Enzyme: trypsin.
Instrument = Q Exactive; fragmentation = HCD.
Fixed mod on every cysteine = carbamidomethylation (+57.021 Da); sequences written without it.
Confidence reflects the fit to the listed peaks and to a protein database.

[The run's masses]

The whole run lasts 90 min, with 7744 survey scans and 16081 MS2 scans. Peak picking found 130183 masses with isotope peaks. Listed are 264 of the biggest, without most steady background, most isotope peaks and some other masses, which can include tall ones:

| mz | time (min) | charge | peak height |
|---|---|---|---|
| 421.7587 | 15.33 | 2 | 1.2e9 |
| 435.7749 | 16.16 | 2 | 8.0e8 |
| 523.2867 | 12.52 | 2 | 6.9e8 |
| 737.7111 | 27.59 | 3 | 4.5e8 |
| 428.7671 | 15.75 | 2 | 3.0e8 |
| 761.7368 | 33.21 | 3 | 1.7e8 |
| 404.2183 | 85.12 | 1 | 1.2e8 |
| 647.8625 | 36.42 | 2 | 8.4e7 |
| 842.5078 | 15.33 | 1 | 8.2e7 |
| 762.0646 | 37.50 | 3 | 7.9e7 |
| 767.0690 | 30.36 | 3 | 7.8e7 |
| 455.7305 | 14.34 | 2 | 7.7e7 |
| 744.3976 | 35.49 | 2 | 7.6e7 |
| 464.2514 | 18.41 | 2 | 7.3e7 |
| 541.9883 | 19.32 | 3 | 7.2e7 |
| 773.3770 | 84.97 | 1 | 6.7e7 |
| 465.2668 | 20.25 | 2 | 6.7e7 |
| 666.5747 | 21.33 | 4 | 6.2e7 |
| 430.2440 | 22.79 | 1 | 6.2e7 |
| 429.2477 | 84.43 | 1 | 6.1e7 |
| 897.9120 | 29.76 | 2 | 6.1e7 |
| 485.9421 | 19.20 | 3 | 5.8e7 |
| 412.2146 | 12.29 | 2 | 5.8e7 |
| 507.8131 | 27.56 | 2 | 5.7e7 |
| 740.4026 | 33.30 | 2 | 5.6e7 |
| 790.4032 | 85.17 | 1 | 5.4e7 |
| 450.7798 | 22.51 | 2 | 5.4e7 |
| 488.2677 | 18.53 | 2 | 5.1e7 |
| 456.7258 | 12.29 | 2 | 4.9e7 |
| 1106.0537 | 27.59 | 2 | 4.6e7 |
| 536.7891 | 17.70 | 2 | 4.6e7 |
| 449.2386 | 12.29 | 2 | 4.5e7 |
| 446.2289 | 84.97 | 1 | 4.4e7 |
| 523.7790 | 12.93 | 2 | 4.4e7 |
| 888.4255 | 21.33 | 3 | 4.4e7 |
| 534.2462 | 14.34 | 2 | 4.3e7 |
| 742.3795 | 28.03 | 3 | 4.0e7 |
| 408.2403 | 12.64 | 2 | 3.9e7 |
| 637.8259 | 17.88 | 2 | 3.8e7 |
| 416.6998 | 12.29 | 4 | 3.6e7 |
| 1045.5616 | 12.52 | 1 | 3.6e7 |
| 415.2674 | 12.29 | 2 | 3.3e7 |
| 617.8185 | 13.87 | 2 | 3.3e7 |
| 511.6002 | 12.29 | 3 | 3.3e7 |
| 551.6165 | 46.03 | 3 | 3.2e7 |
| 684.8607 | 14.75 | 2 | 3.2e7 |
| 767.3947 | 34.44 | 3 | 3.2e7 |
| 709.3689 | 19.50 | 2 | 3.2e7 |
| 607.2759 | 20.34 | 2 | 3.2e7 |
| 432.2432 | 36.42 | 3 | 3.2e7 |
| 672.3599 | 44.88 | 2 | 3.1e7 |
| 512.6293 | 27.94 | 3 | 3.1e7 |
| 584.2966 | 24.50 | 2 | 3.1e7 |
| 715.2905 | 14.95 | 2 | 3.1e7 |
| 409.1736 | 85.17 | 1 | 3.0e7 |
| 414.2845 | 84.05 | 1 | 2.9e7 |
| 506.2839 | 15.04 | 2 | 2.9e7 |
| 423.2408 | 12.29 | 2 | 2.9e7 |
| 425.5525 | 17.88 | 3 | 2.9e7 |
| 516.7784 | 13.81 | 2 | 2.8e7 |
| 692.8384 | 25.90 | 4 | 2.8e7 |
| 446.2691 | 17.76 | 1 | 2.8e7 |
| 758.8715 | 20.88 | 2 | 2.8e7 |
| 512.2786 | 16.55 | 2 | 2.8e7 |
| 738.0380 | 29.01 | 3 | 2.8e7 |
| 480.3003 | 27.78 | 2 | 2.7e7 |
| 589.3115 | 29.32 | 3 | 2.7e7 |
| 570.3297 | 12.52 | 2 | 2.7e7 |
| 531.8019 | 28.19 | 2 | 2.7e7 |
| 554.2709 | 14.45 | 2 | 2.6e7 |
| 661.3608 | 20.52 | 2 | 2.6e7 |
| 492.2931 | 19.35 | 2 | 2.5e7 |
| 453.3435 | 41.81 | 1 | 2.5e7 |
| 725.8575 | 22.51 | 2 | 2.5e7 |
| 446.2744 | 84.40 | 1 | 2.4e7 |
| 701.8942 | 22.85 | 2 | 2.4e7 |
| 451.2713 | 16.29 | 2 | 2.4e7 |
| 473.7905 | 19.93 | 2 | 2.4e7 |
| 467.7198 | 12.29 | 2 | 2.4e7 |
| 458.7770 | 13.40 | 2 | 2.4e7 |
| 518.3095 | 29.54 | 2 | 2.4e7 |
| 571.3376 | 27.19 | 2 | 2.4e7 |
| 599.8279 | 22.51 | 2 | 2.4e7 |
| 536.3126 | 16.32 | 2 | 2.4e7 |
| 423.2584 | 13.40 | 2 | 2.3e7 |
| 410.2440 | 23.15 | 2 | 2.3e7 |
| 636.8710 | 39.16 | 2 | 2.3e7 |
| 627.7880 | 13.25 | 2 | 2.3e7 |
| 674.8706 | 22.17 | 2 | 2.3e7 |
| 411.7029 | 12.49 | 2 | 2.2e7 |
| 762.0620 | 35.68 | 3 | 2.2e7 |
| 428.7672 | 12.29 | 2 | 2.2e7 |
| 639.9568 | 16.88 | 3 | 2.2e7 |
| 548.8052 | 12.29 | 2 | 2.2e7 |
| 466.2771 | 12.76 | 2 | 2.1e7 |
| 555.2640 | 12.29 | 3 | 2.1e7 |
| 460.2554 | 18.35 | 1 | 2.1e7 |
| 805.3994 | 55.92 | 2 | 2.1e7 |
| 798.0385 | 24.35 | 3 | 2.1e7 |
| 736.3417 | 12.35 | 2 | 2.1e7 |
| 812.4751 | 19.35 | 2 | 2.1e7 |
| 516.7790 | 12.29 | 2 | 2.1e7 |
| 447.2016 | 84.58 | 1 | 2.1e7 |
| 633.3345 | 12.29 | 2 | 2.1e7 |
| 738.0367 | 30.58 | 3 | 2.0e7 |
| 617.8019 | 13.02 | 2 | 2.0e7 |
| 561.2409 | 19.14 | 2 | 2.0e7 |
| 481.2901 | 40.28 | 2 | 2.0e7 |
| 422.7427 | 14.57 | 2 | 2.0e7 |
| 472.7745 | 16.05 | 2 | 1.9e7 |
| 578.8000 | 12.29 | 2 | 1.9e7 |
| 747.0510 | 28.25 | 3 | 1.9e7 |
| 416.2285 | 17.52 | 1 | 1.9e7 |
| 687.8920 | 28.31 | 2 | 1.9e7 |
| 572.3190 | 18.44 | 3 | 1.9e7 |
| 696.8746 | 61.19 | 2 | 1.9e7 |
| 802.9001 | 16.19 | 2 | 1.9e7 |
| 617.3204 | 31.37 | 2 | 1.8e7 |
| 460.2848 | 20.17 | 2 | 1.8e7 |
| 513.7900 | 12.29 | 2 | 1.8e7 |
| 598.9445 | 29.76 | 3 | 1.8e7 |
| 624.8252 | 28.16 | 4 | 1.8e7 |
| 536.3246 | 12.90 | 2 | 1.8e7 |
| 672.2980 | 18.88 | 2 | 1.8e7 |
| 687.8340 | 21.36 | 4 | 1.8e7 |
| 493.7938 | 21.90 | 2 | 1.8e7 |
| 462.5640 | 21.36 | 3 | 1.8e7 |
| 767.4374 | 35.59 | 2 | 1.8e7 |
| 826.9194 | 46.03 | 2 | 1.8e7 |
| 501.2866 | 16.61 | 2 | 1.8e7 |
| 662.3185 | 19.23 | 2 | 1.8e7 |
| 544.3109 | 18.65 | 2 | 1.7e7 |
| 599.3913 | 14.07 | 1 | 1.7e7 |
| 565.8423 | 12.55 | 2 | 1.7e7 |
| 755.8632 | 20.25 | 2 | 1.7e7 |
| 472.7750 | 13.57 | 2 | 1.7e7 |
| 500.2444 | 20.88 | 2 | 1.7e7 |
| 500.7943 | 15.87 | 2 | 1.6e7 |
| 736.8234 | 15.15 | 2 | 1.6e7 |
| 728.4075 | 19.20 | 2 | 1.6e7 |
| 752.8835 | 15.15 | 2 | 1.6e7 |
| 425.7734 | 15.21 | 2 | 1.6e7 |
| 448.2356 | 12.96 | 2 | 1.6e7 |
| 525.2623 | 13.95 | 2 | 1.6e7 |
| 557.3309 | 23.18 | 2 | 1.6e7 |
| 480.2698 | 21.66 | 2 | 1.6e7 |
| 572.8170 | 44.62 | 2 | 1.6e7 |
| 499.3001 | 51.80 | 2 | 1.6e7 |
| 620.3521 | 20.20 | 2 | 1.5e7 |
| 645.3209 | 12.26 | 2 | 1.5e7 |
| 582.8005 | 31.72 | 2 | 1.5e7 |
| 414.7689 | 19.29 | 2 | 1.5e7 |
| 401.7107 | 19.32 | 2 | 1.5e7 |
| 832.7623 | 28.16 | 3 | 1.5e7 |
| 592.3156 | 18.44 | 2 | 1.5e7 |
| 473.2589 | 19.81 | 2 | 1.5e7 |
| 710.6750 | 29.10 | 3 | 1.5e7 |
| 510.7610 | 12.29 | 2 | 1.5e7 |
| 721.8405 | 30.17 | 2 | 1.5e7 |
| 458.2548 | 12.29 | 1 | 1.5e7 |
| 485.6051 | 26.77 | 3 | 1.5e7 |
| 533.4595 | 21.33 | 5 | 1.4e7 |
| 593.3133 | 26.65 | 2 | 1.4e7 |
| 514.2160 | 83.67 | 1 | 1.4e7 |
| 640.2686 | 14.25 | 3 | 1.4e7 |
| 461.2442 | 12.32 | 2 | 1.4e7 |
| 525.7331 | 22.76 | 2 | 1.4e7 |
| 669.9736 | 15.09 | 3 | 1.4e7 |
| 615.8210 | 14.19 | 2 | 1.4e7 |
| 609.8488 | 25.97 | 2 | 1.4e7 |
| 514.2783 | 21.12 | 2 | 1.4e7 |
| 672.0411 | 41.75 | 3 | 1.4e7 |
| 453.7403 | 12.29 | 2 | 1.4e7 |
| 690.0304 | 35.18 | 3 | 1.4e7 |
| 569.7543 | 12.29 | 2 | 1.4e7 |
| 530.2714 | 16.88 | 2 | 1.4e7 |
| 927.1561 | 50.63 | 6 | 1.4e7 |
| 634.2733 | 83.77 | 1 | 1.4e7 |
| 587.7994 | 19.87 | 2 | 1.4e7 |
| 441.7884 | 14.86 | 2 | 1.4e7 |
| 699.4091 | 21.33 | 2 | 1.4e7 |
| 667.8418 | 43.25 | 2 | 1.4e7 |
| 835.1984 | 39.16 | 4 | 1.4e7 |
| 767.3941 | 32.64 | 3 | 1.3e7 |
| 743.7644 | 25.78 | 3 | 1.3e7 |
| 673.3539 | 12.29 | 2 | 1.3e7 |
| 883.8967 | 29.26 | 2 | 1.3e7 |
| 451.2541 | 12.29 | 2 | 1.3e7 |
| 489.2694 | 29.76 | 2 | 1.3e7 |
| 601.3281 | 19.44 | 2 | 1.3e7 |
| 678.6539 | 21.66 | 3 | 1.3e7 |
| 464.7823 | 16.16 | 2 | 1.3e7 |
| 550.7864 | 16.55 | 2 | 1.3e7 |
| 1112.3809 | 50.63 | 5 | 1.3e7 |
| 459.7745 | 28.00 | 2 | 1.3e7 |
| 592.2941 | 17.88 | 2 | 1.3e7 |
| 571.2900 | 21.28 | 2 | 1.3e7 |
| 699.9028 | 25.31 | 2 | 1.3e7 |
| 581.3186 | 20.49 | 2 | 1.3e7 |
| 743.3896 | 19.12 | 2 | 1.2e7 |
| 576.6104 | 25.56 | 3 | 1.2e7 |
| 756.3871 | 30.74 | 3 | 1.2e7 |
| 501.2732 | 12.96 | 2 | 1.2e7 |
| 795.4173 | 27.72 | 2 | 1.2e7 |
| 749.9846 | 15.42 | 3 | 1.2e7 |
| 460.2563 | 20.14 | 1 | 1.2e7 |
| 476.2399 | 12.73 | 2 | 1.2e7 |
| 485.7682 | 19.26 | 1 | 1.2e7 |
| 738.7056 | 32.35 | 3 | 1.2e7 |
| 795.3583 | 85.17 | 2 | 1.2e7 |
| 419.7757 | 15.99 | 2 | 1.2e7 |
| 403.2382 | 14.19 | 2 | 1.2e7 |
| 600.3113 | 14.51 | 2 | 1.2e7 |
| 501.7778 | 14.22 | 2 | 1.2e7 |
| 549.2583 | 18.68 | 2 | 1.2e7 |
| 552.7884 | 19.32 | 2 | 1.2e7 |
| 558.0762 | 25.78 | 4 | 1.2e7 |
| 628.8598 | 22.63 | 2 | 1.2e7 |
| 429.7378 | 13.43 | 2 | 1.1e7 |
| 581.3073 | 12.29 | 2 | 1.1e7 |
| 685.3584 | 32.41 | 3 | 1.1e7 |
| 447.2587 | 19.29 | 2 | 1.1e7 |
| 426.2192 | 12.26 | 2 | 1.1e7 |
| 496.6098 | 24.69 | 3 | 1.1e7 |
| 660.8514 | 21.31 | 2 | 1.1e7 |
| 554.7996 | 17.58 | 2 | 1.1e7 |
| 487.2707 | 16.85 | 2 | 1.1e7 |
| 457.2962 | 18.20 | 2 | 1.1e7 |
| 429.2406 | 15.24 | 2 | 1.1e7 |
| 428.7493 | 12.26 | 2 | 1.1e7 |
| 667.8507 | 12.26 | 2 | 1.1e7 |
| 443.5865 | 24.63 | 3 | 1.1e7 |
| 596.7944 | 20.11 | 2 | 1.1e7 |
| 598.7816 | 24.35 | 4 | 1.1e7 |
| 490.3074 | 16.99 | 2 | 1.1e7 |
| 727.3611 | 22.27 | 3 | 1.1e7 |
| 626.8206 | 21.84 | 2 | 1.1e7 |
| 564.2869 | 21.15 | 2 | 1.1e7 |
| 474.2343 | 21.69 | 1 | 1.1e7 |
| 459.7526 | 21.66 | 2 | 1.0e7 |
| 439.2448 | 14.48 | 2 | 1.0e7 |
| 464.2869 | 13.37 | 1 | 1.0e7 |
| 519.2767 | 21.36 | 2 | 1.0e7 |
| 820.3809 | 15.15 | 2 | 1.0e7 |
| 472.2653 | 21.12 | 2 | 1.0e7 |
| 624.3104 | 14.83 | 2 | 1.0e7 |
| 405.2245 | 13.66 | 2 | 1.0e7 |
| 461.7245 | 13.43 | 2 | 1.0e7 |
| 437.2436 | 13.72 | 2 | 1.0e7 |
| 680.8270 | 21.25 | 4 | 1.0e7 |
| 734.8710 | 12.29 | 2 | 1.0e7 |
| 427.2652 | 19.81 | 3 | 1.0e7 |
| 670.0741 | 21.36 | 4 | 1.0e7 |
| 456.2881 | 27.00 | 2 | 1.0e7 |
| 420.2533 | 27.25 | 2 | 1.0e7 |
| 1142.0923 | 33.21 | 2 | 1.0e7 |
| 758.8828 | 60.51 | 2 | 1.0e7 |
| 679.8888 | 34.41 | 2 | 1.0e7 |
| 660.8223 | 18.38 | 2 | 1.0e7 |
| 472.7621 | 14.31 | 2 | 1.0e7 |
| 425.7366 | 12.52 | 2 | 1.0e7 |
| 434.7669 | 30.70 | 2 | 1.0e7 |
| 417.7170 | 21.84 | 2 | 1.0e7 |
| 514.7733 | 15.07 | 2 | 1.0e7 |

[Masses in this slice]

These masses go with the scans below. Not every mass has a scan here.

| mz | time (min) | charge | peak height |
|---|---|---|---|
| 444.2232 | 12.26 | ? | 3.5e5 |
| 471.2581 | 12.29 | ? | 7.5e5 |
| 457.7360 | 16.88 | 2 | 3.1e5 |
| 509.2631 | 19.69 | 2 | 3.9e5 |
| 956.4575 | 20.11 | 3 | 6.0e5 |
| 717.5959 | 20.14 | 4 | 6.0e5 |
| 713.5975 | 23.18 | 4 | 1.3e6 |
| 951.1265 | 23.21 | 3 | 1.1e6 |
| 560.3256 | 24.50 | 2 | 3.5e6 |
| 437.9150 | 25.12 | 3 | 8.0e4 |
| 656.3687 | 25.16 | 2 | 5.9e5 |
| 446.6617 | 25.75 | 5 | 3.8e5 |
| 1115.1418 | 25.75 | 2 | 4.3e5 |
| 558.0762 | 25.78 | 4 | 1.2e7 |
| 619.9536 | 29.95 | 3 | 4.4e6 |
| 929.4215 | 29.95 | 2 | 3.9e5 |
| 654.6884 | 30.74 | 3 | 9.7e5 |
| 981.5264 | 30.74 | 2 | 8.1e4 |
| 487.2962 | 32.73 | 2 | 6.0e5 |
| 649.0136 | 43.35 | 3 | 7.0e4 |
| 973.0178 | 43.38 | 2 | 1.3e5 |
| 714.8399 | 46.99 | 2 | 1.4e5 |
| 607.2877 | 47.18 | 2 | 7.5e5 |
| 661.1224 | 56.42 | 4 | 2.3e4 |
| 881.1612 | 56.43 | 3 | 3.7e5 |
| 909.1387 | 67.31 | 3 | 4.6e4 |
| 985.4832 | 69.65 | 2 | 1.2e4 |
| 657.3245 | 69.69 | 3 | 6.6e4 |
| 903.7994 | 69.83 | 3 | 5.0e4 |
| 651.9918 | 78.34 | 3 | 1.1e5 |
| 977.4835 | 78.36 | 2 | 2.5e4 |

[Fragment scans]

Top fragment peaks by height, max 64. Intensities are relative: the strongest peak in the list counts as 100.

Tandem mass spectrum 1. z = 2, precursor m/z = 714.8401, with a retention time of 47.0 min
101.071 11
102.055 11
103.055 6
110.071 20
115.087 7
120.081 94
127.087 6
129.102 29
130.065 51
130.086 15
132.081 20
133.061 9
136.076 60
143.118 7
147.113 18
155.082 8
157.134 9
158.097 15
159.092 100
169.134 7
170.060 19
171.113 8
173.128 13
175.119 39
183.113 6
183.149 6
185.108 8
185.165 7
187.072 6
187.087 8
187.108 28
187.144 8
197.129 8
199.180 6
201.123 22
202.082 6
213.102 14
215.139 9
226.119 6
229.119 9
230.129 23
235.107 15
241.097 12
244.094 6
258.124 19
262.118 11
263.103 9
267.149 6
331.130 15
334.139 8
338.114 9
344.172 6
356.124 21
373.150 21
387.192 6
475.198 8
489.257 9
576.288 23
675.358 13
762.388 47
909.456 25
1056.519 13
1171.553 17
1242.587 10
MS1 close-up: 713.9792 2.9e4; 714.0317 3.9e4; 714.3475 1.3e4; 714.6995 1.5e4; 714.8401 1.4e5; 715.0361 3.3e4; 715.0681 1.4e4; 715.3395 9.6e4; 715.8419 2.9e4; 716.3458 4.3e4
Leading candidate: WADFFSVSGAWR
Probability correct: 99%
Interpreted peaks: 120.081: immonium F; 159.092: immonium W; 175.119: y1; 187.072: internal AD; 187.108: internal SV; 230.129: a2; 235.107: internal FS; 258.124: b2; 263.103: internal DF; 334.139: internal ADF; 344.172: y2-NH3; 373.150: b3; 489.257: y4; 576.288: y5; 675.358: y6; 762.388: y7; 909.456: y8; 1056.519: y9; 1171.553: y10; 1242.587: y11

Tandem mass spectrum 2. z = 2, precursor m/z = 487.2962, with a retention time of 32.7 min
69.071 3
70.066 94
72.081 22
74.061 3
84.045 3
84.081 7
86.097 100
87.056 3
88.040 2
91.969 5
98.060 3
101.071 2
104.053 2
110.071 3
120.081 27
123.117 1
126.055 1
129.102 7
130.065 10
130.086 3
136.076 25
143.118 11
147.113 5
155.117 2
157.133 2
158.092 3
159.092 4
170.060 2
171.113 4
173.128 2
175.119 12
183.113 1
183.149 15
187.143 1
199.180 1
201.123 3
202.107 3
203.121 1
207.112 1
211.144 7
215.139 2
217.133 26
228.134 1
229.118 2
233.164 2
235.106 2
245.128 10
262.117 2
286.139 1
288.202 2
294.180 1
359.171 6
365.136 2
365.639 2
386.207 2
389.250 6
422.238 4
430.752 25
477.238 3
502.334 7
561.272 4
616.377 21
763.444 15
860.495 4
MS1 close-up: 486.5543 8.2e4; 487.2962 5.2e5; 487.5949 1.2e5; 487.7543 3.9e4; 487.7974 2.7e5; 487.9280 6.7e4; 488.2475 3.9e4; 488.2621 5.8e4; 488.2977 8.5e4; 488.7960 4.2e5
Leading candidate: LPFNLTLR
Probability correct: 99%
Interpreted peaks: 70.066: immonium P; 74.061: immonium T; 86.097: immonium L/I; 87.056: immonium N; 120.081: immonium F; 158.092: y1-NH3; 175.119: y1; 183.149: a2; 187.143: internal LT-CO; 211.144: b2; 215.139: internal LT; 217.133: internal PF-CO; 228.134: internal NL; 245.128: internal PF; 262.117: internal FN; 288.202: y2; 359.171: internal PFN; 389.250: y3; 422.238: y7-NH3²⁺; 430.752: y7²⁺; 502.334: y4; 616.377: y5; 763.444: y6; 860.495: y7

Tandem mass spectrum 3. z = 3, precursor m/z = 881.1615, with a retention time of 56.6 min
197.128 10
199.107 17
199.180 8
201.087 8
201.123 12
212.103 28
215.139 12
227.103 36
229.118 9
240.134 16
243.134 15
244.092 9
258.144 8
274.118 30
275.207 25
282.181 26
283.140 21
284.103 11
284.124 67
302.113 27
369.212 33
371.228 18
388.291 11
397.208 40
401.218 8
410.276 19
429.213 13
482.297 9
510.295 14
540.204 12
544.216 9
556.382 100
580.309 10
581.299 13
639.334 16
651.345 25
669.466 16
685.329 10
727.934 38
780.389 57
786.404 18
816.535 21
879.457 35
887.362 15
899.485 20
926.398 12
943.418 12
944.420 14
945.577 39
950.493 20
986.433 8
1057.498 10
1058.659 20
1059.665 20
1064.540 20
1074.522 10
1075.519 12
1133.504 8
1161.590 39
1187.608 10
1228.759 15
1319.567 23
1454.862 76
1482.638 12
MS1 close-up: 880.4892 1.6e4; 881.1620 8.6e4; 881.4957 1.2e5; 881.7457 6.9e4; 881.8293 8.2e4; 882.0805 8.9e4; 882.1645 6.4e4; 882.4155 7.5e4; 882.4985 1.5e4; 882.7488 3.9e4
Leading candidate: AAEGNNFGTVLIPEGLIEFIPAIKK
Probability correct: 90%
Interpreted peaks: 240.134: internal GTV-H2O; 258.144: internal GTV; 275.207: y2; 282.181: internal IPA; 284.124: internal PEG; 371.228: internal GTVL; 388.291: y3; 397.208: internal IPEG; 410.276: internal PAIK; 510.295: internal PEGLI; 540.204: b6-NH3; 556.382: y5; 639.334: internal PEGLIE; 669.466: y6; 727.934: y13²⁺; 816.535: y7; 943.418: b10-H2O; 944.420: b10-H2O+i; 945.577: y8; 1057.498: b11-NH3; 1058.659: y9; 1059.665: y9+i; 1074.522: b11; 1075.519: b11+i; 1187.608: b12; 1228.759: y11; 1454.862: y13
Probably co-isolated: DWFSDVHVFGEYPNAVEAYIER (3+), giving 302.113: b2; 580.309: y4; 651.345: y5; 780.389: y6; 879.457: y7; 950.493: y8; 986.433: b8; 1064.540: y9; 1133.504: b9; 1161.590: y10; 1319.567: b11; 1482.638: b12

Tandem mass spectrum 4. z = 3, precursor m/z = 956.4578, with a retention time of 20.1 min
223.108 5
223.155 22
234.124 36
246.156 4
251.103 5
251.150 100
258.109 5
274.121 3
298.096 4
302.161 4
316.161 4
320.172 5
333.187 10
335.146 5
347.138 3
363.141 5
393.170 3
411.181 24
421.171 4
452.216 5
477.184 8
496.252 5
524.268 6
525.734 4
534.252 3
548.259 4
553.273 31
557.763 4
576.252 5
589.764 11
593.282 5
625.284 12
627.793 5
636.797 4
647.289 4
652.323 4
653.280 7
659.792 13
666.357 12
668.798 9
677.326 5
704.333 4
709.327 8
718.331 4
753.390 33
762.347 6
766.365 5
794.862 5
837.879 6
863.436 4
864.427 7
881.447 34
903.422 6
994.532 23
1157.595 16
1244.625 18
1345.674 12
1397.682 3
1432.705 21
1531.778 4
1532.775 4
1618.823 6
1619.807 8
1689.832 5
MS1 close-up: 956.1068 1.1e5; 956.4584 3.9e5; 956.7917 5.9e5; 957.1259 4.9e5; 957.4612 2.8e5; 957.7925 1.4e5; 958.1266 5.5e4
Leading candidate: LHCLQNHM(ox)QASVSTSYLQSLGYSAR
Probability correct: 99%
Interpreted peaks: 223.108: internal SY-CO; 223.155: a2; 246.156: y2; 251.103: internal SY; 251.150: b2; 274.121: internal CL; 298.096: internal HC; 316.161: y3-NH3; 333.187: y3; 347.138: internal M(ox)QA; 393.170: b3-H2O; 411.181: b3; 452.216: b7²⁺; 496.252: y4; 524.268: b4; 525.734: b8²⁺; 553.273: y5; 589.764: b9²⁺; 625.284: b10²⁺; 652.323: b5; 659.792: b11-H2O²⁺; 666.357: y6; 668.798: b11²⁺; 709.327: b12-H2O²⁺; 718.331: b12²⁺; 753.390: y7; 766.365: b6; 863.436: y8-H2O; 864.427: y8-NH3; 881.447: y8; 903.422: b7; 994.532: y9; 1157.595: y10; 1244.625: y11; 1345.674: y12; 1432.705: y13; 1531.778: y14; 1532.775: y14+i; 1689.832: y16

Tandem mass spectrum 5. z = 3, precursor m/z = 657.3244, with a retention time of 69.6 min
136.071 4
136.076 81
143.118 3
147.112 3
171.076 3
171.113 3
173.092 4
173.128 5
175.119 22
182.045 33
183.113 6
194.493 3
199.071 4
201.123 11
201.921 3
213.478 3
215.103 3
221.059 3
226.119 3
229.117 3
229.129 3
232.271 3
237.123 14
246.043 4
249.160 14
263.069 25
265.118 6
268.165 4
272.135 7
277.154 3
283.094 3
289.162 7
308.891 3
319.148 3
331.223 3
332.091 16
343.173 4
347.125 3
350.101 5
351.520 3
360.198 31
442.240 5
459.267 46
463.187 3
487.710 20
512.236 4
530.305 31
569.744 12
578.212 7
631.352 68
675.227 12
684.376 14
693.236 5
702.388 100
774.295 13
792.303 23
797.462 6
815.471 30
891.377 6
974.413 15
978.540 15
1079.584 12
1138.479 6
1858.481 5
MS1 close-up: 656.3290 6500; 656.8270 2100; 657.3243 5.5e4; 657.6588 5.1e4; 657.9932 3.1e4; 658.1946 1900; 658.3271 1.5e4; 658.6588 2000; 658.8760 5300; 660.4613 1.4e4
Leading candidate: DM(ox)SLDDVVTYIATAVANR
Probability correct: 99%
Interpreted peaks: 136.076: immonium Y; 143.118: internal AV-CO; 171.113: internal AV; 173.092: internal AT; 173.128: internal SL-CO; 175.119: y1; 183.113: internal SL-H2O; 199.071: b2-CH4SO; 201.123: internal SL; 215.103: internal DV; 229.117: internal LD; 237.123: internal TY-CO; 249.160: internal YI-CO; 263.069: b2; 265.118: internal TY; 272.135: y2-NH3; 277.154: internal YI; 289.162: y2; 332.091: b3-H2O; 343.173: y3-NH3; 350.101: b3; 360.198: y3; 442.240: y4-NH3; 459.267: y4; 463.187: b4; 530.305: y5; 578.212: b5; 631.352: y6; 675.227: b6-H2O; 684.376: y7-H2O; 693.236: b6; 702.388: y7; 774.295: b7-H2O; 792.303: b7; 797.462: y8-H2O; 815.471: y8; 891.377: b8; 974.413: b9-H2O; 978.540: y9; 1079.584: y10

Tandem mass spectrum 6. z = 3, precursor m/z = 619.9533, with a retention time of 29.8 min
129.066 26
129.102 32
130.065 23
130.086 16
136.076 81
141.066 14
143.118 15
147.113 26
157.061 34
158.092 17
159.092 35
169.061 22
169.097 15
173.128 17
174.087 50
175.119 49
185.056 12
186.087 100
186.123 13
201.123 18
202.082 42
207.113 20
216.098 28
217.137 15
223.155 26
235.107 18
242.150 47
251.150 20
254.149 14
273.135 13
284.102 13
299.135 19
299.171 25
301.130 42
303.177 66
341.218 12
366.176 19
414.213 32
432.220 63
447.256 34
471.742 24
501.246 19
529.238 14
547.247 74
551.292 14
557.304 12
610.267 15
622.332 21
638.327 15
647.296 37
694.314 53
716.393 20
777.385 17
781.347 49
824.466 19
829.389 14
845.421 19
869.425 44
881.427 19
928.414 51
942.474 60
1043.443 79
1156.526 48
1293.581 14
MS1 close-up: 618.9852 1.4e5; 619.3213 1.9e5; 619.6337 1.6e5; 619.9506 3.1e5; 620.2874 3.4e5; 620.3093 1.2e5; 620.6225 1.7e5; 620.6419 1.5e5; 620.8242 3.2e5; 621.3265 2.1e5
Leading candidate: NSSLYHIDFSFDEQR
Probability correct: 99%
Interpreted peaks: 136.076: immonium Y; 158.092: y1-NH3; 173.128: internal SL-CO; 174.087: a2; 175.119: y1; 185.056: b2-NH3; 201.123: internal SL; 202.082: b2; 207.113: internal FS-CO; 223.155: internal HI-CO; 235.107: internal FS; 251.150: internal HI; 273.135: internal YH-CO; 301.130: internal YH; 303.177: y2; 366.176: internal HID; 414.213: y3-H2O; 432.220: y3; 501.246: internal SLYH; 529.238: y4-H2O; 547.247: y4; 647.296: y10²⁺; 694.314: y5; 781.347: y6; 928.414: y7; 1043.443: y8; 1156.526: y9; 1293.581: y10

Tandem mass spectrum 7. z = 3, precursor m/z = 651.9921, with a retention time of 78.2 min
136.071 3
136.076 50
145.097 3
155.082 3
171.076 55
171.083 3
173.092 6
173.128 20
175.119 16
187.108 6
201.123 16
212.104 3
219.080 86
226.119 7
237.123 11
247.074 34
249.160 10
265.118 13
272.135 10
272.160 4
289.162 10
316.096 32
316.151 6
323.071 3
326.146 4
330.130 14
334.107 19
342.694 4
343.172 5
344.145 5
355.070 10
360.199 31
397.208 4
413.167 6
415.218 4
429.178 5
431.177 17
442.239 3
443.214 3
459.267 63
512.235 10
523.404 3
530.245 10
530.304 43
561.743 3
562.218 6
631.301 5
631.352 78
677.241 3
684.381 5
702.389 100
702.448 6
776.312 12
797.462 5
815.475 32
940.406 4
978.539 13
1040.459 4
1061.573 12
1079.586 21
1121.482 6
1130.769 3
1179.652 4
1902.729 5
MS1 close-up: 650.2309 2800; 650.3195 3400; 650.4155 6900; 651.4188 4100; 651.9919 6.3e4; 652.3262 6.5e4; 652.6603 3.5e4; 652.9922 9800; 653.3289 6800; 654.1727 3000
Relative to scan 5, this peptide measures about 16.00 Da lighter. Recurring here: scan 5's y3, y4, y5, y6, y7, y8, y9 and y10. Shifted by that mass: scan 5's b2 to 247.074, b3 to 334.107, b5 to 562.218, b6 to 677.241, b7 to 776.312.
Leading candidate: DMSLDDVVTYIATAVANR
Probability correct: 99%
Interpreted peaks: 136.076: immonium Y; 145.097: internal AT-CO; 155.082: internal AT-H2O; 173.092: internal AT; 173.128: internal SL-CO; 175.119: y1; 201.123: internal SL; 219.080: a2; 237.123: internal TY-CO; 247.074: b2; 265.118: internal TY; 272.135: y2-NH3; 272.160: internal TAV; 289.162: y2; 316.096: b3-H2O; 316.151: internal SLD; 330.130: internal DDV; 334.107: b3; 342.694: y7-H2O²⁺; 343.172: y3-NH3; 344.145: internal LDD; 360.199: y3; 415.218: internal DVVT; 429.178: b4-H2O; 431.177: internal SLDD; 442.239: y4-NH3; 443.214: internal LDDV; 459.267: y4; 530.304: y5; 562.218: b5; 631.352: y6; 677.241: b6; 684.381: y7-H2O; 702.389: y7; 776.312: b7; 797.462: y8-H2O; 815.475: y8; 978.539: y9; 1061.573: y10-H2O; 1079.586: y10; 1121.482: b10-H2O

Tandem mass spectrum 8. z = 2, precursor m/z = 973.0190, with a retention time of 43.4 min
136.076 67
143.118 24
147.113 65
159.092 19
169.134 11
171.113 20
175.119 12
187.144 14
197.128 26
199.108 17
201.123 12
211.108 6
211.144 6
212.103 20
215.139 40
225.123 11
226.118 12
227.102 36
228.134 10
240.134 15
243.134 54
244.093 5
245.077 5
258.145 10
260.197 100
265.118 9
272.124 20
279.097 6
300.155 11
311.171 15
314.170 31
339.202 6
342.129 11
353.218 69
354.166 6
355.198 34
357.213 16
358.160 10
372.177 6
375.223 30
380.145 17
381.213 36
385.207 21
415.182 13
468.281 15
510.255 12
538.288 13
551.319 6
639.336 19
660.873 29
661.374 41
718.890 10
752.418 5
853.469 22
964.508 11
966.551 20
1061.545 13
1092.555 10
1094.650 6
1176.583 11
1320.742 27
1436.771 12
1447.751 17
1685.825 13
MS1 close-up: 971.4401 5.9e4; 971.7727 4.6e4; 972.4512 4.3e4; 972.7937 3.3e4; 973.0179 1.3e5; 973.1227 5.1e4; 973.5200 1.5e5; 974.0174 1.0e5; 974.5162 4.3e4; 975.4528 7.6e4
Leading candidate: (pyro)-QVGLEDPEKLTLTYDLK
Probability correct: 99%
Interpreted peaks: 136.076: immonium Y; 143.118: internal GL-CO; 147.113: y1; 171.113: internal GL; 187.144: internal LT-CO; 197.128: internal LT-H2O; 199.108: internal PE-CO; 211.108: b2; 215.139: internal LT; 225.123: internal LE-H2O; 227.102: internal PE; 240.134: a3; 243.134: internal LE; 245.077: internal ED; 258.145: internal EK; 260.197: y2; 265.118: internal TY; 279.097: internal YD; 300.155: internal GLE; 342.129: internal EDP; 353.218: a4; 355.198: internal PEK; 357.213: y3-H2O; 358.160: internal LED; 375.223: y3; 380.145: internal TYD; 381.213: b4; 415.182: internal GLED; 468.281: internal PEKL; 510.255: b5; 538.288: y4; 639.336: y5; 660.873: y11²⁺; 661.374: y11²⁺+i; 752.418: y6; 853.469: y7; 966.551: y8; 1092.555: b10; 1094.650: y9; 1176.583: b11-NH3; 1320.742: y11; 1685.825: b15

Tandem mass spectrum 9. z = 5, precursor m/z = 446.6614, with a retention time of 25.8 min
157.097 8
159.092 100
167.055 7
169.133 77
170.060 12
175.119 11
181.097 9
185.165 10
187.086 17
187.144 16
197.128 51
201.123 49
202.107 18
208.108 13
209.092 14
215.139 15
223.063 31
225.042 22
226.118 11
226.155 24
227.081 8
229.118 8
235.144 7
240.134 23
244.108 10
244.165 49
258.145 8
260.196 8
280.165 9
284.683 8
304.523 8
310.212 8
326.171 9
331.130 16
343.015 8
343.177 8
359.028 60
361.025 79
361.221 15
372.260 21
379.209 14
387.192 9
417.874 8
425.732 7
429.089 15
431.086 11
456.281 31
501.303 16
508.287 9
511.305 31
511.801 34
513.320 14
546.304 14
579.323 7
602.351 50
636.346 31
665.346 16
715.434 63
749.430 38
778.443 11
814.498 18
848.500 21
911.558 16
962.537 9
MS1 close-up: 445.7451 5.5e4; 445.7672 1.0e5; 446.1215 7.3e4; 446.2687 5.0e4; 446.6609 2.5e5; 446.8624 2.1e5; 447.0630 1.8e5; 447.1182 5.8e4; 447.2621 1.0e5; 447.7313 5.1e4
Leading candidate: not identified

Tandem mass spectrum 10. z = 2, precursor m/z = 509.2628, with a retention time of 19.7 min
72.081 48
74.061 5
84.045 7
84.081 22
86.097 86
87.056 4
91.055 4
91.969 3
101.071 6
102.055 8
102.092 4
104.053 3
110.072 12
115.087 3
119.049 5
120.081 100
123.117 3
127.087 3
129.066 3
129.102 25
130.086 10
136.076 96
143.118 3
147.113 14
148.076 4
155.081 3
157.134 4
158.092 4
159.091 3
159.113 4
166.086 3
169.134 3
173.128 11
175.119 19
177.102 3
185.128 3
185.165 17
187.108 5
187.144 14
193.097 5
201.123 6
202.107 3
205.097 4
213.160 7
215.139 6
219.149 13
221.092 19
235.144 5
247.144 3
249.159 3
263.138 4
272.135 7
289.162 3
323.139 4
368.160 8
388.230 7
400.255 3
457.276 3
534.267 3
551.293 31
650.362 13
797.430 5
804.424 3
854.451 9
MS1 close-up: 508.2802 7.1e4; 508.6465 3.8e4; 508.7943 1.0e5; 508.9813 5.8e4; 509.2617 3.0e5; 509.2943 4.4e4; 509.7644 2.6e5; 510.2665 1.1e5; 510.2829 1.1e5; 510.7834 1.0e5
Leading candidate: YGFVYVNR
Probability correct: 99%
Interpreted peaks: 72.081: immonium V; 87.056: immonium N; 120.081: immonium F; 136.076: immonium Y; 158.092: y1-NH3; 175.119: y1; 177.102: internal GF-CO; 193.097: a2; 205.097: internal GF; 219.149: internal FV-CO; 221.092: b2; 235.144: internal VY-CO; 247.144: internal FV; 263.138: internal VY; 272.135: y2-NH3; 289.162: y2; 368.160: b3; 388.230: y3; 534.267: y4-NH3; 551.293: y4; 650.362: y5; 797.430: y6; 854.451: y7

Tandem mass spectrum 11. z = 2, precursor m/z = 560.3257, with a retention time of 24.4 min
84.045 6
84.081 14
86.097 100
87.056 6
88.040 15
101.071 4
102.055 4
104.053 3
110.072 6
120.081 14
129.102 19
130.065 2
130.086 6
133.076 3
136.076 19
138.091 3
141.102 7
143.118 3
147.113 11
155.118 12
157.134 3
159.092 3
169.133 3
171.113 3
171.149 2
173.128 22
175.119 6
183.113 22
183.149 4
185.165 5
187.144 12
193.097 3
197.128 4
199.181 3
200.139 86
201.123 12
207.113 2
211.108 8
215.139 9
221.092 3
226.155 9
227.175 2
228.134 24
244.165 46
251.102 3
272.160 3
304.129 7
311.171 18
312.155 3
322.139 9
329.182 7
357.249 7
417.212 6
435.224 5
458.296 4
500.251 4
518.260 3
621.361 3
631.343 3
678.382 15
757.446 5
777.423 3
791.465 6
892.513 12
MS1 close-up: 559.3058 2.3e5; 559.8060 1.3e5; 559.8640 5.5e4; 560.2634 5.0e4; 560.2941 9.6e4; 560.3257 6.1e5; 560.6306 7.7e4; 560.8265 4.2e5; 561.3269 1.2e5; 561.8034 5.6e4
Leading candidate: NLTIGYTLPK
Probability correct: 85%
Lower-ranked matches: NITLGYTLPK, probability 10%
Interpreted peaks for the leading candidate: 84.081: immonium K-NH3; 86.097: immonium L/I; 87.056: a1; 129.102: y1-H2O; 130.086: y1-NH3; 136.076: immonium Y; 143.118: internal IG-CO; 147.113: y1; 171.113: internal IG; 187.144: internal LT-CO; 193.097: internal GY-CO; 197.128: internal LT-H2O; 200.139: a2; 211.108: b2-NH3; 215.139: internal LT; 221.092: internal GY; 226.155: y2-H2O; 228.134: b2; 244.165: y2; 272.160: internal TIG; 304.129: internal GYT-H2O; 311.171: b3-H2O; 312.155: b3-NH3; 322.139: internal GYT; 329.182: b3; 357.249: y3; 435.224: internal TIGY; 458.296: y4; 621.361: y5; 678.382: y6; 791.465: y7; 892.513: y8

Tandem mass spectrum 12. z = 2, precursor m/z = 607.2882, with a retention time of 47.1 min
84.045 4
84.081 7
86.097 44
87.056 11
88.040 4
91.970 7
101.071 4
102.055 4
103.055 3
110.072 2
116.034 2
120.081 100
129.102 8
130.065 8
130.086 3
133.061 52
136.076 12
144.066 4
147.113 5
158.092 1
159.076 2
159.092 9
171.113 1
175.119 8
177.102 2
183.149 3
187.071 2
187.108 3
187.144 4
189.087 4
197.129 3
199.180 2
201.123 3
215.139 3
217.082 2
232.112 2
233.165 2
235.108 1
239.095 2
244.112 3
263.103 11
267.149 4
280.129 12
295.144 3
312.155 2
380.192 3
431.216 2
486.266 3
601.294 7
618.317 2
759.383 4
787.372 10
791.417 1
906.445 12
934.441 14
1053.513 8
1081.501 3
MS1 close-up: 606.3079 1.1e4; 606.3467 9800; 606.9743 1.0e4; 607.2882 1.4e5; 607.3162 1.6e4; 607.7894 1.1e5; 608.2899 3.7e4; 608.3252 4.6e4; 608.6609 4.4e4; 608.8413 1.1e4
Leading candidate: DTIRDWFFN
Probability correct: 99%
Interpreted peaks: 86.097: immonium L/I; 87.056: immonium N; 88.040: a1; 116.034: y1-NH3; 120.081: immonium F; 133.061: y1; 159.092: immonium W; 187.144: internal TI-CO; 189.087: a2; 197.129: internal TI-H2O; 215.139: internal TI; 217.082: b2; 263.103: y2-NH3; 267.149: internal FF-CO; 280.129: y2; 295.144: internal FF; 312.155: b3-H2O; 486.266: b4; 601.294: b5; 787.372: b6; 906.445: a7; 934.441: b7; 1053.513: a8; 1081.501: b8

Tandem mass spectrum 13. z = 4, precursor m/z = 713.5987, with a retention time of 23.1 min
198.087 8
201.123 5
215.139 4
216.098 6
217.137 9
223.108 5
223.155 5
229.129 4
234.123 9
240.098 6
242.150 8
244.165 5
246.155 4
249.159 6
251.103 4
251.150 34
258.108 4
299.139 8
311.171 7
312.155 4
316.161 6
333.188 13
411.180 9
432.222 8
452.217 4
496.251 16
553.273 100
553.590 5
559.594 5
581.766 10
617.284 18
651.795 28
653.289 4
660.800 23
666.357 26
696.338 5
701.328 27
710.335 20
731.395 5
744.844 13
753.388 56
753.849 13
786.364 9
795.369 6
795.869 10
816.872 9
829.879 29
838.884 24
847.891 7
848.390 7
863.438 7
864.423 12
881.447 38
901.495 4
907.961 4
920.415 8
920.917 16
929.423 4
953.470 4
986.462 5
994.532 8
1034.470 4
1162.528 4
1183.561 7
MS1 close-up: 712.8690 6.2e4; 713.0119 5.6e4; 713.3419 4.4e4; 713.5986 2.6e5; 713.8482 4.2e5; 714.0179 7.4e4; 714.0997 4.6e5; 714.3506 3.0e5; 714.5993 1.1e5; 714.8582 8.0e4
Compared with scan 4, the neutral mass is about 15.99 Da lighter. The peaks in common include that scan's y2, y3, y4, y5, y6, y7, y8 and y9. Shifted by that mass, divided by the ion's charge: that scan's b9²⁺ to 581.766, b10²⁺ to 617.284, b11²⁺ to 660.800, b12²⁺ to 710.335.
Leading candidate: LHCLQNHMQASVSTSYLQSLGYSAR
Probability correct: 99%
Interpreted peaks: 198.087: internal QS-H2O; 201.123: internal SL; 216.098: internal QS; 223.108: internal SY-CO; 223.155: a2; 229.129: y2-NH3; 242.150: internal LQ; 246.155: y2; 251.103: internal SY; 251.150: b2; 316.161: y3-NH3; 333.188: y3; 411.180: b3; 432.222: y8-H2O²⁺; 452.217: b7²⁺; 496.251: y4; 553.273: y5; 581.766: b9²⁺; 617.284: b10²⁺; 651.795: b11-H2O²⁺; 660.800: b11²⁺; 666.357: y6; 701.328: b12-H2O²⁺; 710.335: b12²⁺; 744.844: b13-H2O²⁺; 753.388: y7; 753.849: b13²⁺; 795.369: b14-H2O²⁺; 795.869: b14-H2O²⁺+i; 838.884: b15-H2O²⁺; 847.891: b15²⁺; 848.390: b15²⁺+i; 863.438: y8-H2O; 864.423: y8-NH3; 881.447: y8; 920.415: b16-H2O²⁺; 920.917: b16-H2O²⁺+i; 929.423: b16²⁺; 994.532: y9; 1034.470: b8; 1162.528: b9

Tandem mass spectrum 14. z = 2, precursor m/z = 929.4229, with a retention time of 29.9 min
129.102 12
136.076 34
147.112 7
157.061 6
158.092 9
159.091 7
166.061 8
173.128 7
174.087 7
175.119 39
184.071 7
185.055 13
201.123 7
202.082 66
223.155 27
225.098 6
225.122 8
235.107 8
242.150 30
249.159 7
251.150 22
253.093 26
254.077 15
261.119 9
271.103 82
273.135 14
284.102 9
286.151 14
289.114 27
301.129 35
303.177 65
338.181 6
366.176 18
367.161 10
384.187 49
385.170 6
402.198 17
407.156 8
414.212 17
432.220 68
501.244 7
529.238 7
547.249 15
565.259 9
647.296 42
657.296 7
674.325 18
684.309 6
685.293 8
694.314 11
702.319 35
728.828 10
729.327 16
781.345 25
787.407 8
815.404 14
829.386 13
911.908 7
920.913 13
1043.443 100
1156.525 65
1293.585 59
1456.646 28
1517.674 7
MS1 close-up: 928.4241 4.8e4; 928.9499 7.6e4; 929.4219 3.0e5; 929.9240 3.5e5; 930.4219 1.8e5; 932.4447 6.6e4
The same neutral mass as scan 6, in a different charge state and at about the same time. The peaks in common include that scan's y3, y4, y5, y6, y8, y9, y10 and y10²⁺.
Leading candidate: NSSLYHIDFSFDEQR
Probability correct: 99%
Interpreted peaks: 136.076: immonium Y; 158.092: y1-NH3; 173.128: internal SL-CO; 174.087: a2; 175.119: y1; 184.071: b2-H2O; 185.055: b2-NH3; 201.123: internal SL; 202.082: b2; 223.155: internal HI-CO; 235.107: internal FS; 251.150: internal HI; 261.119: a3; 271.103: b3-H2O; 273.135: internal YH-CO; 286.151: y2-NH3; 289.114: b3; 301.129: internal YH; 303.177: y2; 366.176: internal HID; 384.187: b4-H2O; 385.170: b4-NH3; 402.198: b4; 414.212: y3-H2O; 432.220: y3; 501.244: internal SLYH; 529.238: y4-H2O; 547.249: y4; 565.259: b5; 647.296: y10²⁺; 674.325: a6; 684.309: b6-H2O; 685.293: b6-NH3; 694.314: y5; 702.319: b6; 728.828: y11²⁺; 729.327: y11²⁺+i; 781.345: y6; 787.407: a7; 815.404: b7; 920.913: precursor-NH3²⁺; 1043.443: y8; 1156.525: y9; 1293.585: y10; 1456.646: y11

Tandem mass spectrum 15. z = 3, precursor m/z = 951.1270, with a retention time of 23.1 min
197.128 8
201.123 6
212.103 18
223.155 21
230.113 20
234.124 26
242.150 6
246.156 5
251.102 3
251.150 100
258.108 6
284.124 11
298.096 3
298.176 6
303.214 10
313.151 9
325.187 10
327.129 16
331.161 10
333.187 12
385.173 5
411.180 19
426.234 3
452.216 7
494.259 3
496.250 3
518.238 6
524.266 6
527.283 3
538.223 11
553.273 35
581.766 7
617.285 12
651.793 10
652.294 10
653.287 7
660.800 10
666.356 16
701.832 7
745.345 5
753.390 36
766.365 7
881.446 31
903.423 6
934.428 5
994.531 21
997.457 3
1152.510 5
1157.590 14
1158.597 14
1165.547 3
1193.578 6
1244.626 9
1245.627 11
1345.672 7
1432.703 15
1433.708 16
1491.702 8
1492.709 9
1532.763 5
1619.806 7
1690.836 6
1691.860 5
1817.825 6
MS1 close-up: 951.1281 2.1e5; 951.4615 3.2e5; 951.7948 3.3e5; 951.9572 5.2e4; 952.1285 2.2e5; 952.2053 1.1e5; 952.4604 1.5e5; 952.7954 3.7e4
Same neutral mass as scan 13, in a different charge state and at about the same time. Recurring here: scan 13's y2, y3, y4, y5, y6, y7, y8 and y9.
Leading candidate: LHCLQNHMQASVSTSYLQSLGYSAR
Probability correct: 99%
Interpreted peaks: 201.123: internal SL; 223.155: a2; 242.150: internal LQ; 246.156: y2; 251.102: internal SY; 251.150: b2; 298.096: internal HC; 333.187: y3; 411.180: b3; 452.216: b7²⁺; 496.250: y4; 524.266: b4; 553.273: y5; 581.766: b9²⁺; 617.285: b10²⁺; 651.793: b11-H2O²⁺; 652.294: b11-H2O²⁺+i; 660.800: b11²⁺; 666.356: y6; 753.390: y7; 766.365: b6; 881.446: y8; 903.423: b7; 994.531: y9; 1157.590: y10; 1158.597: y10+i; 1244.626: y11; 1245.627: y11+i; 1345.672: y12; 1432.703: y13; 1433.708: y13+i

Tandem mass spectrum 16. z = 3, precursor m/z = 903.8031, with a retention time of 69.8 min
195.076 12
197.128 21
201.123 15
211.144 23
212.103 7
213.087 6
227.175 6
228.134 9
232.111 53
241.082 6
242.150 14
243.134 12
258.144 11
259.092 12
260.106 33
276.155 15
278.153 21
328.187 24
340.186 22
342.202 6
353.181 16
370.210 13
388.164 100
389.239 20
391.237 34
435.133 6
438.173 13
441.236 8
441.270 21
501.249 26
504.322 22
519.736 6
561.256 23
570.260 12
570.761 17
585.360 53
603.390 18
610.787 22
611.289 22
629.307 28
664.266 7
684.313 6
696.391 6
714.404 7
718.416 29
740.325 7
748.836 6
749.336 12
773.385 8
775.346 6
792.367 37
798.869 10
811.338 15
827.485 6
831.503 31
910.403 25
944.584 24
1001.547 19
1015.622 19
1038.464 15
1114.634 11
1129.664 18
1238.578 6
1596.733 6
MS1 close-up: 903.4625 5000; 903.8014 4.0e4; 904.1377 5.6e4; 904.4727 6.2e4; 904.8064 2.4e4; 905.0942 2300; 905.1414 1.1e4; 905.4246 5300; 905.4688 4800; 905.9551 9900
Leading candidate: CVQIQYPIETGSGFNALIDVLLMK
Probability correct: 99%
Interpreted peaks: 211.144: internal PI; 227.175: internal LI; 228.134: internal VQ; 232.111: a2; 242.150: internal QI; 243.134: internal IE; 260.106: b2; 278.153: y2; 328.187: internal IDV; 340.186: internal PIE; 342.202: internal LID; 370.210: internal QIQ; 388.164: b3; 391.237: y3; 441.236: internal PIET; 441.270: internal LIDV; 501.249: b4; 504.322: y4; 603.390: y5; 629.307: b5; 718.416: y6; 775.346: b6-NH3; 792.367: b6; 831.503: y7; 944.584: y8; 1015.622: y9; 1129.664: y10

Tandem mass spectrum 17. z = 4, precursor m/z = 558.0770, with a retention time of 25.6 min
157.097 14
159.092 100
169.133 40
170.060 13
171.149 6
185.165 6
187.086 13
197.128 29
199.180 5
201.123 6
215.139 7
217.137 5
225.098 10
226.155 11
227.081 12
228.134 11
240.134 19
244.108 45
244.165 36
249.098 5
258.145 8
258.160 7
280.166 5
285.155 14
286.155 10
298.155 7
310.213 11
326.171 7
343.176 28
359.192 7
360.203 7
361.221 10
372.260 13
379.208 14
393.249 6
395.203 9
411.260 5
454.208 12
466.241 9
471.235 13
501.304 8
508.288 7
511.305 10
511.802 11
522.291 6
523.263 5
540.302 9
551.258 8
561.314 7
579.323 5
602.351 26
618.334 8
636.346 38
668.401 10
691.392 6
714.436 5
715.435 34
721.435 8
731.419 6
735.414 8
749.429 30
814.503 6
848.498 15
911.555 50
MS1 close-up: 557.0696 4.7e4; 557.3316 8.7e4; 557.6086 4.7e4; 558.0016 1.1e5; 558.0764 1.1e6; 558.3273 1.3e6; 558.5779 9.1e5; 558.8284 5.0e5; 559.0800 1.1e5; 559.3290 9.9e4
Leading candidate: unidentified

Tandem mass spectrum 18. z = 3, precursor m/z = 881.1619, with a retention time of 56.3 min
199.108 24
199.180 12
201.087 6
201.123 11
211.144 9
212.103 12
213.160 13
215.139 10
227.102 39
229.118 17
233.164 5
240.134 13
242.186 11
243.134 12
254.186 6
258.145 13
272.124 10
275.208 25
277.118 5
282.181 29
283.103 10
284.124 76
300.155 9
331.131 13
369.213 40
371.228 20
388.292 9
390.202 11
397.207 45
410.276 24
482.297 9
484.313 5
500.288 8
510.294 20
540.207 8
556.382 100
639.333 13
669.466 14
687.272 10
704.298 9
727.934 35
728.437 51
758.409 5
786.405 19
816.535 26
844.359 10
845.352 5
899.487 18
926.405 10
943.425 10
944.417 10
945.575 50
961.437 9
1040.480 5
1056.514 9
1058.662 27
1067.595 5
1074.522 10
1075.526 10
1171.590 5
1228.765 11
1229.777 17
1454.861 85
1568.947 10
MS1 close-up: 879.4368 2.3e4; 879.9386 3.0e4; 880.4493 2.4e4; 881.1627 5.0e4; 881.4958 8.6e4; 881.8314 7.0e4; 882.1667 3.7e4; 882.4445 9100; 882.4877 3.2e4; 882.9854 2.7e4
Same precursor as scan 3 and at about the same time. Shared peaks include scan 3's y5, y6, y7, y8, y9, y11, y13 and y13²⁺.
Leading candidate: AAEGNNFGTVLIPEGLIEFIPAIKK
Probability correct: 99%
Interpreted peaks: 199.108: internal PE-CO; 201.087: internal AE; 201.123: internal TV; 211.144: internal IP; 213.160: internal VL; 215.139: internal IE-CO; 227.102: internal PE; 240.134: internal GTV-H2O; 242.186: internal IK; 243.134: internal IE; 258.145: internal GTV; 272.124: b3; 275.208: y2; 277.118: internal EF; 282.181: internal IPA; 284.124: internal PEG; 300.155: internal EGL; 371.228: internal GTVL; 388.292: y3; 390.202: internal IEF; 397.207: internal IPEG; 410.276: internal PAIK; 510.294: internal PEGLI; 540.207: b6-NH3; 556.382: y5; 639.333: internal PEGLIE; 669.466: y6; 687.272: b7-NH3; 704.298: b7; 727.934: y13²⁺; 728.437: y13²⁺+i; 816.535: y7; 844.359: b9-H2O; 943.425: b10-H2O; 944.417: b10-NH3; 945.575: y8; 961.437: b10; 1056.514: b11-H2O; 1058.662: y9; 1074.522: b11; 1075.526: b11+i; 1228.765: y11; 1229.777: y11+i; 1454.861: y13

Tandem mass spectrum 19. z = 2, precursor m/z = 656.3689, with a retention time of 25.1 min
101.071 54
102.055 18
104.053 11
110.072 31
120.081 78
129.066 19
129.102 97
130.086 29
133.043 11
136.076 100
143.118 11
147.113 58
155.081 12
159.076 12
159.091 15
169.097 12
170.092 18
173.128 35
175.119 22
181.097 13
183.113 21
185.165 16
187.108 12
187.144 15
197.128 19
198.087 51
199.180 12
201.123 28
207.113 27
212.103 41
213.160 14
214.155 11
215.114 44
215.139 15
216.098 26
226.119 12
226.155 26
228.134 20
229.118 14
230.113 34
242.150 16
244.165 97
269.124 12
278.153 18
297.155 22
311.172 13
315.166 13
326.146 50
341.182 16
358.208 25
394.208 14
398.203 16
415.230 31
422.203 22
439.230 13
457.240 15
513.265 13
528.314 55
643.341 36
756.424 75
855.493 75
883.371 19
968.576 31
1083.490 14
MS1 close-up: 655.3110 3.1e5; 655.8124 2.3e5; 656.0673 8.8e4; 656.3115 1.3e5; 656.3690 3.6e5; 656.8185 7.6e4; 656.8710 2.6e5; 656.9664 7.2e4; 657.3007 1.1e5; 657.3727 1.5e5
Leading candidate: GGTQLVLDLGNPK
Probability correct: 99%
Interpreted peaks: 101.071: immonium Q; 129.102: y1-H2O; 130.086: y1-NH3; 147.113: y1; 198.087: b3-H2O; 216.098: b3; 226.155: y2-H2O; 244.165: y2; 269.124: internal GNP; 326.146: b4-H2O; 341.182: y3-NH3; 358.208: y3; 398.203: y4-NH3; 415.230: y4; 439.230: b5-H2O; 457.240: b5; 528.314: y5; 643.341: y6; 756.424: y7; 855.493: y8; 968.576: y9

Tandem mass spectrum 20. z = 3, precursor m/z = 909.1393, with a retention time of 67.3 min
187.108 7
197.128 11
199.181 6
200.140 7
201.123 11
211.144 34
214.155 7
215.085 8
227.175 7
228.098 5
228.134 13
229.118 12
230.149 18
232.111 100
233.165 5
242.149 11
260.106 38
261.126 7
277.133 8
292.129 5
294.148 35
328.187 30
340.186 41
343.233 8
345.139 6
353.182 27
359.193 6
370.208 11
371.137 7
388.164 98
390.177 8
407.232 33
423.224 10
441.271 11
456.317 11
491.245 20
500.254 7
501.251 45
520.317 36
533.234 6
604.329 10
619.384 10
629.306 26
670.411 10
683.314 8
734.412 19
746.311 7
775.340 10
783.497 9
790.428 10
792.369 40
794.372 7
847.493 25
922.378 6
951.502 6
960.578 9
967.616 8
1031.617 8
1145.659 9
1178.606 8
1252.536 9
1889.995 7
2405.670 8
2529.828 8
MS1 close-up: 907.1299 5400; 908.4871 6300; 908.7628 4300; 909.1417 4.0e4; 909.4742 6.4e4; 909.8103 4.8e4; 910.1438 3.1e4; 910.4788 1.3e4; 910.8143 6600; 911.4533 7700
Relative to scan 16, this peptide measures about 16.01 Da heavier. Shared peaks include that scan's b2, b3, b4, b5 and b6. Moved by the same mass: that scan's y4 to 520.317, y5 to 619.384, y6 to 734.412, y7 to 847.493, y8 to 960.578.
Leading candidate: CVQIQYPIETGSGFNALIDVLLM(ox)K
Probability correct: 99%
Interpreted peaks: 199.181: internal LI-CO; 200.140: internal VQ-CO; 201.123: internal ID-CO; 211.144: internal PI; 214.155: internal QI-CO; 227.175: internal LI; 228.134: internal VQ; 229.118: internal ID; 230.149: y2-CH4SO; 232.111: a2; 242.149: internal QI; 260.106: b2; 261.126: internal LM(ox); 292.129: internal QY; 294.148: y2; 328.187: internal IDV; 340.186: internal PIE; 343.233: y3-CH4SO; 359.193: y6-NH3²⁺; 370.208: internal QIQ; 371.137: b3-NH3; 388.164: b3; 390.177: internal GFNA; 407.232: y3; 441.271: internal LIDV; 456.317: y4-CH4SO; 501.251: b4; 520.317: y4; 619.384: y5; 629.306: b5; 670.411: y6-CH4SO; 734.412: y6; 775.340: b6-NH3; 783.497: y7-CH4SO; 792.369: b6; 847.493: y7; 960.578: y8; 967.616: y9-CH4SO; 1031.617: y9; 1145.659: y10

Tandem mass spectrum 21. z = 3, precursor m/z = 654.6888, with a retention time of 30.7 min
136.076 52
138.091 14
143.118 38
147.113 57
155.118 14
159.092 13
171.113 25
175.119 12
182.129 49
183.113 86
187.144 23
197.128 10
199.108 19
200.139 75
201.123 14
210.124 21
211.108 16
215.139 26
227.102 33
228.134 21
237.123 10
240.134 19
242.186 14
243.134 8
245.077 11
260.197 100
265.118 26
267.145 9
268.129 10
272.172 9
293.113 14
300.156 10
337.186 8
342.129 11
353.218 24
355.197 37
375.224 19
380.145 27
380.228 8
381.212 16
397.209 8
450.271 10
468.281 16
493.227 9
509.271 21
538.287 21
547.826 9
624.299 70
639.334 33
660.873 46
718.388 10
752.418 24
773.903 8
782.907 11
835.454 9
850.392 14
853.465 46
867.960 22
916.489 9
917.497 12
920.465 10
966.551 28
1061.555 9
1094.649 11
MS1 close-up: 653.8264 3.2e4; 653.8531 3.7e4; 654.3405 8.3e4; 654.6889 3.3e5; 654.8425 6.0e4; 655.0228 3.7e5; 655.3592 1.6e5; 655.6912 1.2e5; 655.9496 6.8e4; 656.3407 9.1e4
Relative to scan 8, this peptide measures about 17.02 Da heavier. Shared peaks include that scan's y3, y4, y5, y6, y7, y8, y9 and y11²⁺. Moved by the same mass: scan 8's b2 to 228.134.
Leading candidate: QVGLEDPEKLTLTYDLK
Probability correct: 99%
Interpreted peaks: 136.076: immonium Y; 143.118: internal GL-CO; 147.113: y1; 171.113: internal GL; 187.144: internal LT-CO; 197.128: internal LT-H2O; 199.108: internal PE-CO; 200.139: a2; 210.124: b2-H2O; 211.108: b2-NH3; 215.139: internal LT; 227.102: internal PE; 228.134: b2; 237.123: internal TY-CO; 242.186: y2-H2O; 243.134: internal LE; 245.077: internal ED; 260.197: y2; 265.118: internal TY; 267.145: b3-H2O; 268.129: b3-NH3; 300.156: internal GLE; 337.186: internal PEK-H2O; 342.129: internal EDP; 355.197: internal PEK; 375.224: y3; 380.145: internal TYD; 380.228: b4-H2O; 381.212: b4-NH3; 468.281: internal PEKL; 493.227: internal LTYD; 509.271: b5-H2O; 538.287: y4; 547.826: y9²⁺; 624.299: b6-H2O; 639.334: y5; 660.873: y11²⁺; 718.388: y12²⁺; 752.418: y6; 773.903: y13-H2O²⁺; 782.907: y13²⁺; 835.454: y7-H2O; 850.392: b8-H2O; 853.465: y7; 867.960: y15²⁺; 917.497: y16²⁺; 966.551: y8; 1094.649: y9

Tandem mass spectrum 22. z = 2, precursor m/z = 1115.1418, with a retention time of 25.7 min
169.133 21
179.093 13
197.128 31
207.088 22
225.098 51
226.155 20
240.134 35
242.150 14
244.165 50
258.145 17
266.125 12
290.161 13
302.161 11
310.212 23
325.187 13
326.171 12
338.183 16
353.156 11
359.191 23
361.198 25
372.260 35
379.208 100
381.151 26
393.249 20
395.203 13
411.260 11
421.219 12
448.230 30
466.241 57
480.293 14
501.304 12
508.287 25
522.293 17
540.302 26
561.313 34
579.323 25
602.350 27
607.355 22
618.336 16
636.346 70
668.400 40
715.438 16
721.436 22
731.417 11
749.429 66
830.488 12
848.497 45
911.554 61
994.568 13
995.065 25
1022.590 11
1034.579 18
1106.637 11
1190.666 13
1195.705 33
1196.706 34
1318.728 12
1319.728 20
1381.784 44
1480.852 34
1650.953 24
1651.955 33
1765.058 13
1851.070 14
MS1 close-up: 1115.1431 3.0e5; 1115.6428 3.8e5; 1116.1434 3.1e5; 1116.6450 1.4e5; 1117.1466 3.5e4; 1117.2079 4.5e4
Leading candidate: no peptide assigned

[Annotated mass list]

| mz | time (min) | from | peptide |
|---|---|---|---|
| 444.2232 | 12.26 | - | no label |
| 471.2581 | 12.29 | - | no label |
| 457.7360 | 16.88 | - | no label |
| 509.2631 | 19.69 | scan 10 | YGFVYVNR |
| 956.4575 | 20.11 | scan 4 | LHCLQNHM(ox)QASVSTSYLQSLGYSAR |
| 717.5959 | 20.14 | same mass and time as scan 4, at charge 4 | LHCLQNHM(ox)QASVSTSYLQSLGYSAR |
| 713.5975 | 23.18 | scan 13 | LHCLQNHMQASVSTSYLQSLGYSAR |
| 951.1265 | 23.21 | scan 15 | LHCLQNHMQASVSTSYLQSLGYSAR |
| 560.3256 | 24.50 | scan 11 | NLTIGYTLPK |
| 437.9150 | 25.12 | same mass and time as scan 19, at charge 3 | GGTQLVLDLGNPK |
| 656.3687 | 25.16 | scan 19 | GGTQLVLDLGNPK |
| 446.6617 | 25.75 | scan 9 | no label |
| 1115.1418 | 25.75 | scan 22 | no label |
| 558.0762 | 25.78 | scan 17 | no label |
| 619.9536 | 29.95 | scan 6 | NSSLYHIDFSFDEQR |
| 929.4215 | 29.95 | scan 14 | NSSLYHIDFSFDEQR |
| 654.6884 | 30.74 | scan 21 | QVGLEDPEKLTLTYDLK |
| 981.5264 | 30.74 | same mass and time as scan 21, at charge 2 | QVGLEDPEKLTLTYDLK |
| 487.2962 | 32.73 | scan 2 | LPFNLTLR |
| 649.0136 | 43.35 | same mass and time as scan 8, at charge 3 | (pyro)-QVGLEDPEKLTLTYDLK |
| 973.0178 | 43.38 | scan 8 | (pyro)-QVGLEDPEKLTLTYDLK |
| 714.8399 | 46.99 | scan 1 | WADFFSVSGAWR |
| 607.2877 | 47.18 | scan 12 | DTIRDWFFN |
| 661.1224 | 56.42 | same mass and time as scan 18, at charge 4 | AAEGNNFGTVLIPEGLIEFIPAIKK |
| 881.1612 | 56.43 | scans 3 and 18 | AAEGNNFGTVLIPEGLIEFIPAIKK |
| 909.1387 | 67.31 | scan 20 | CVQIQYPIETGSGFNALIDVLLM(ox)K |
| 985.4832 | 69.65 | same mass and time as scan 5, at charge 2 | DM(ox)SLDDVVTYIATAVANR |
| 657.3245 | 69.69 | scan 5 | DM(ox)SLDDVVTYIATAVANR |
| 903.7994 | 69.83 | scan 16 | CVQIQYPIETGSGFNALIDVLLMK |
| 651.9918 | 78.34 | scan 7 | DMSLDDVVTYIATAVANR |
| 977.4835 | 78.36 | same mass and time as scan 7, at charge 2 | DMSLDDVVTYIATAVANR |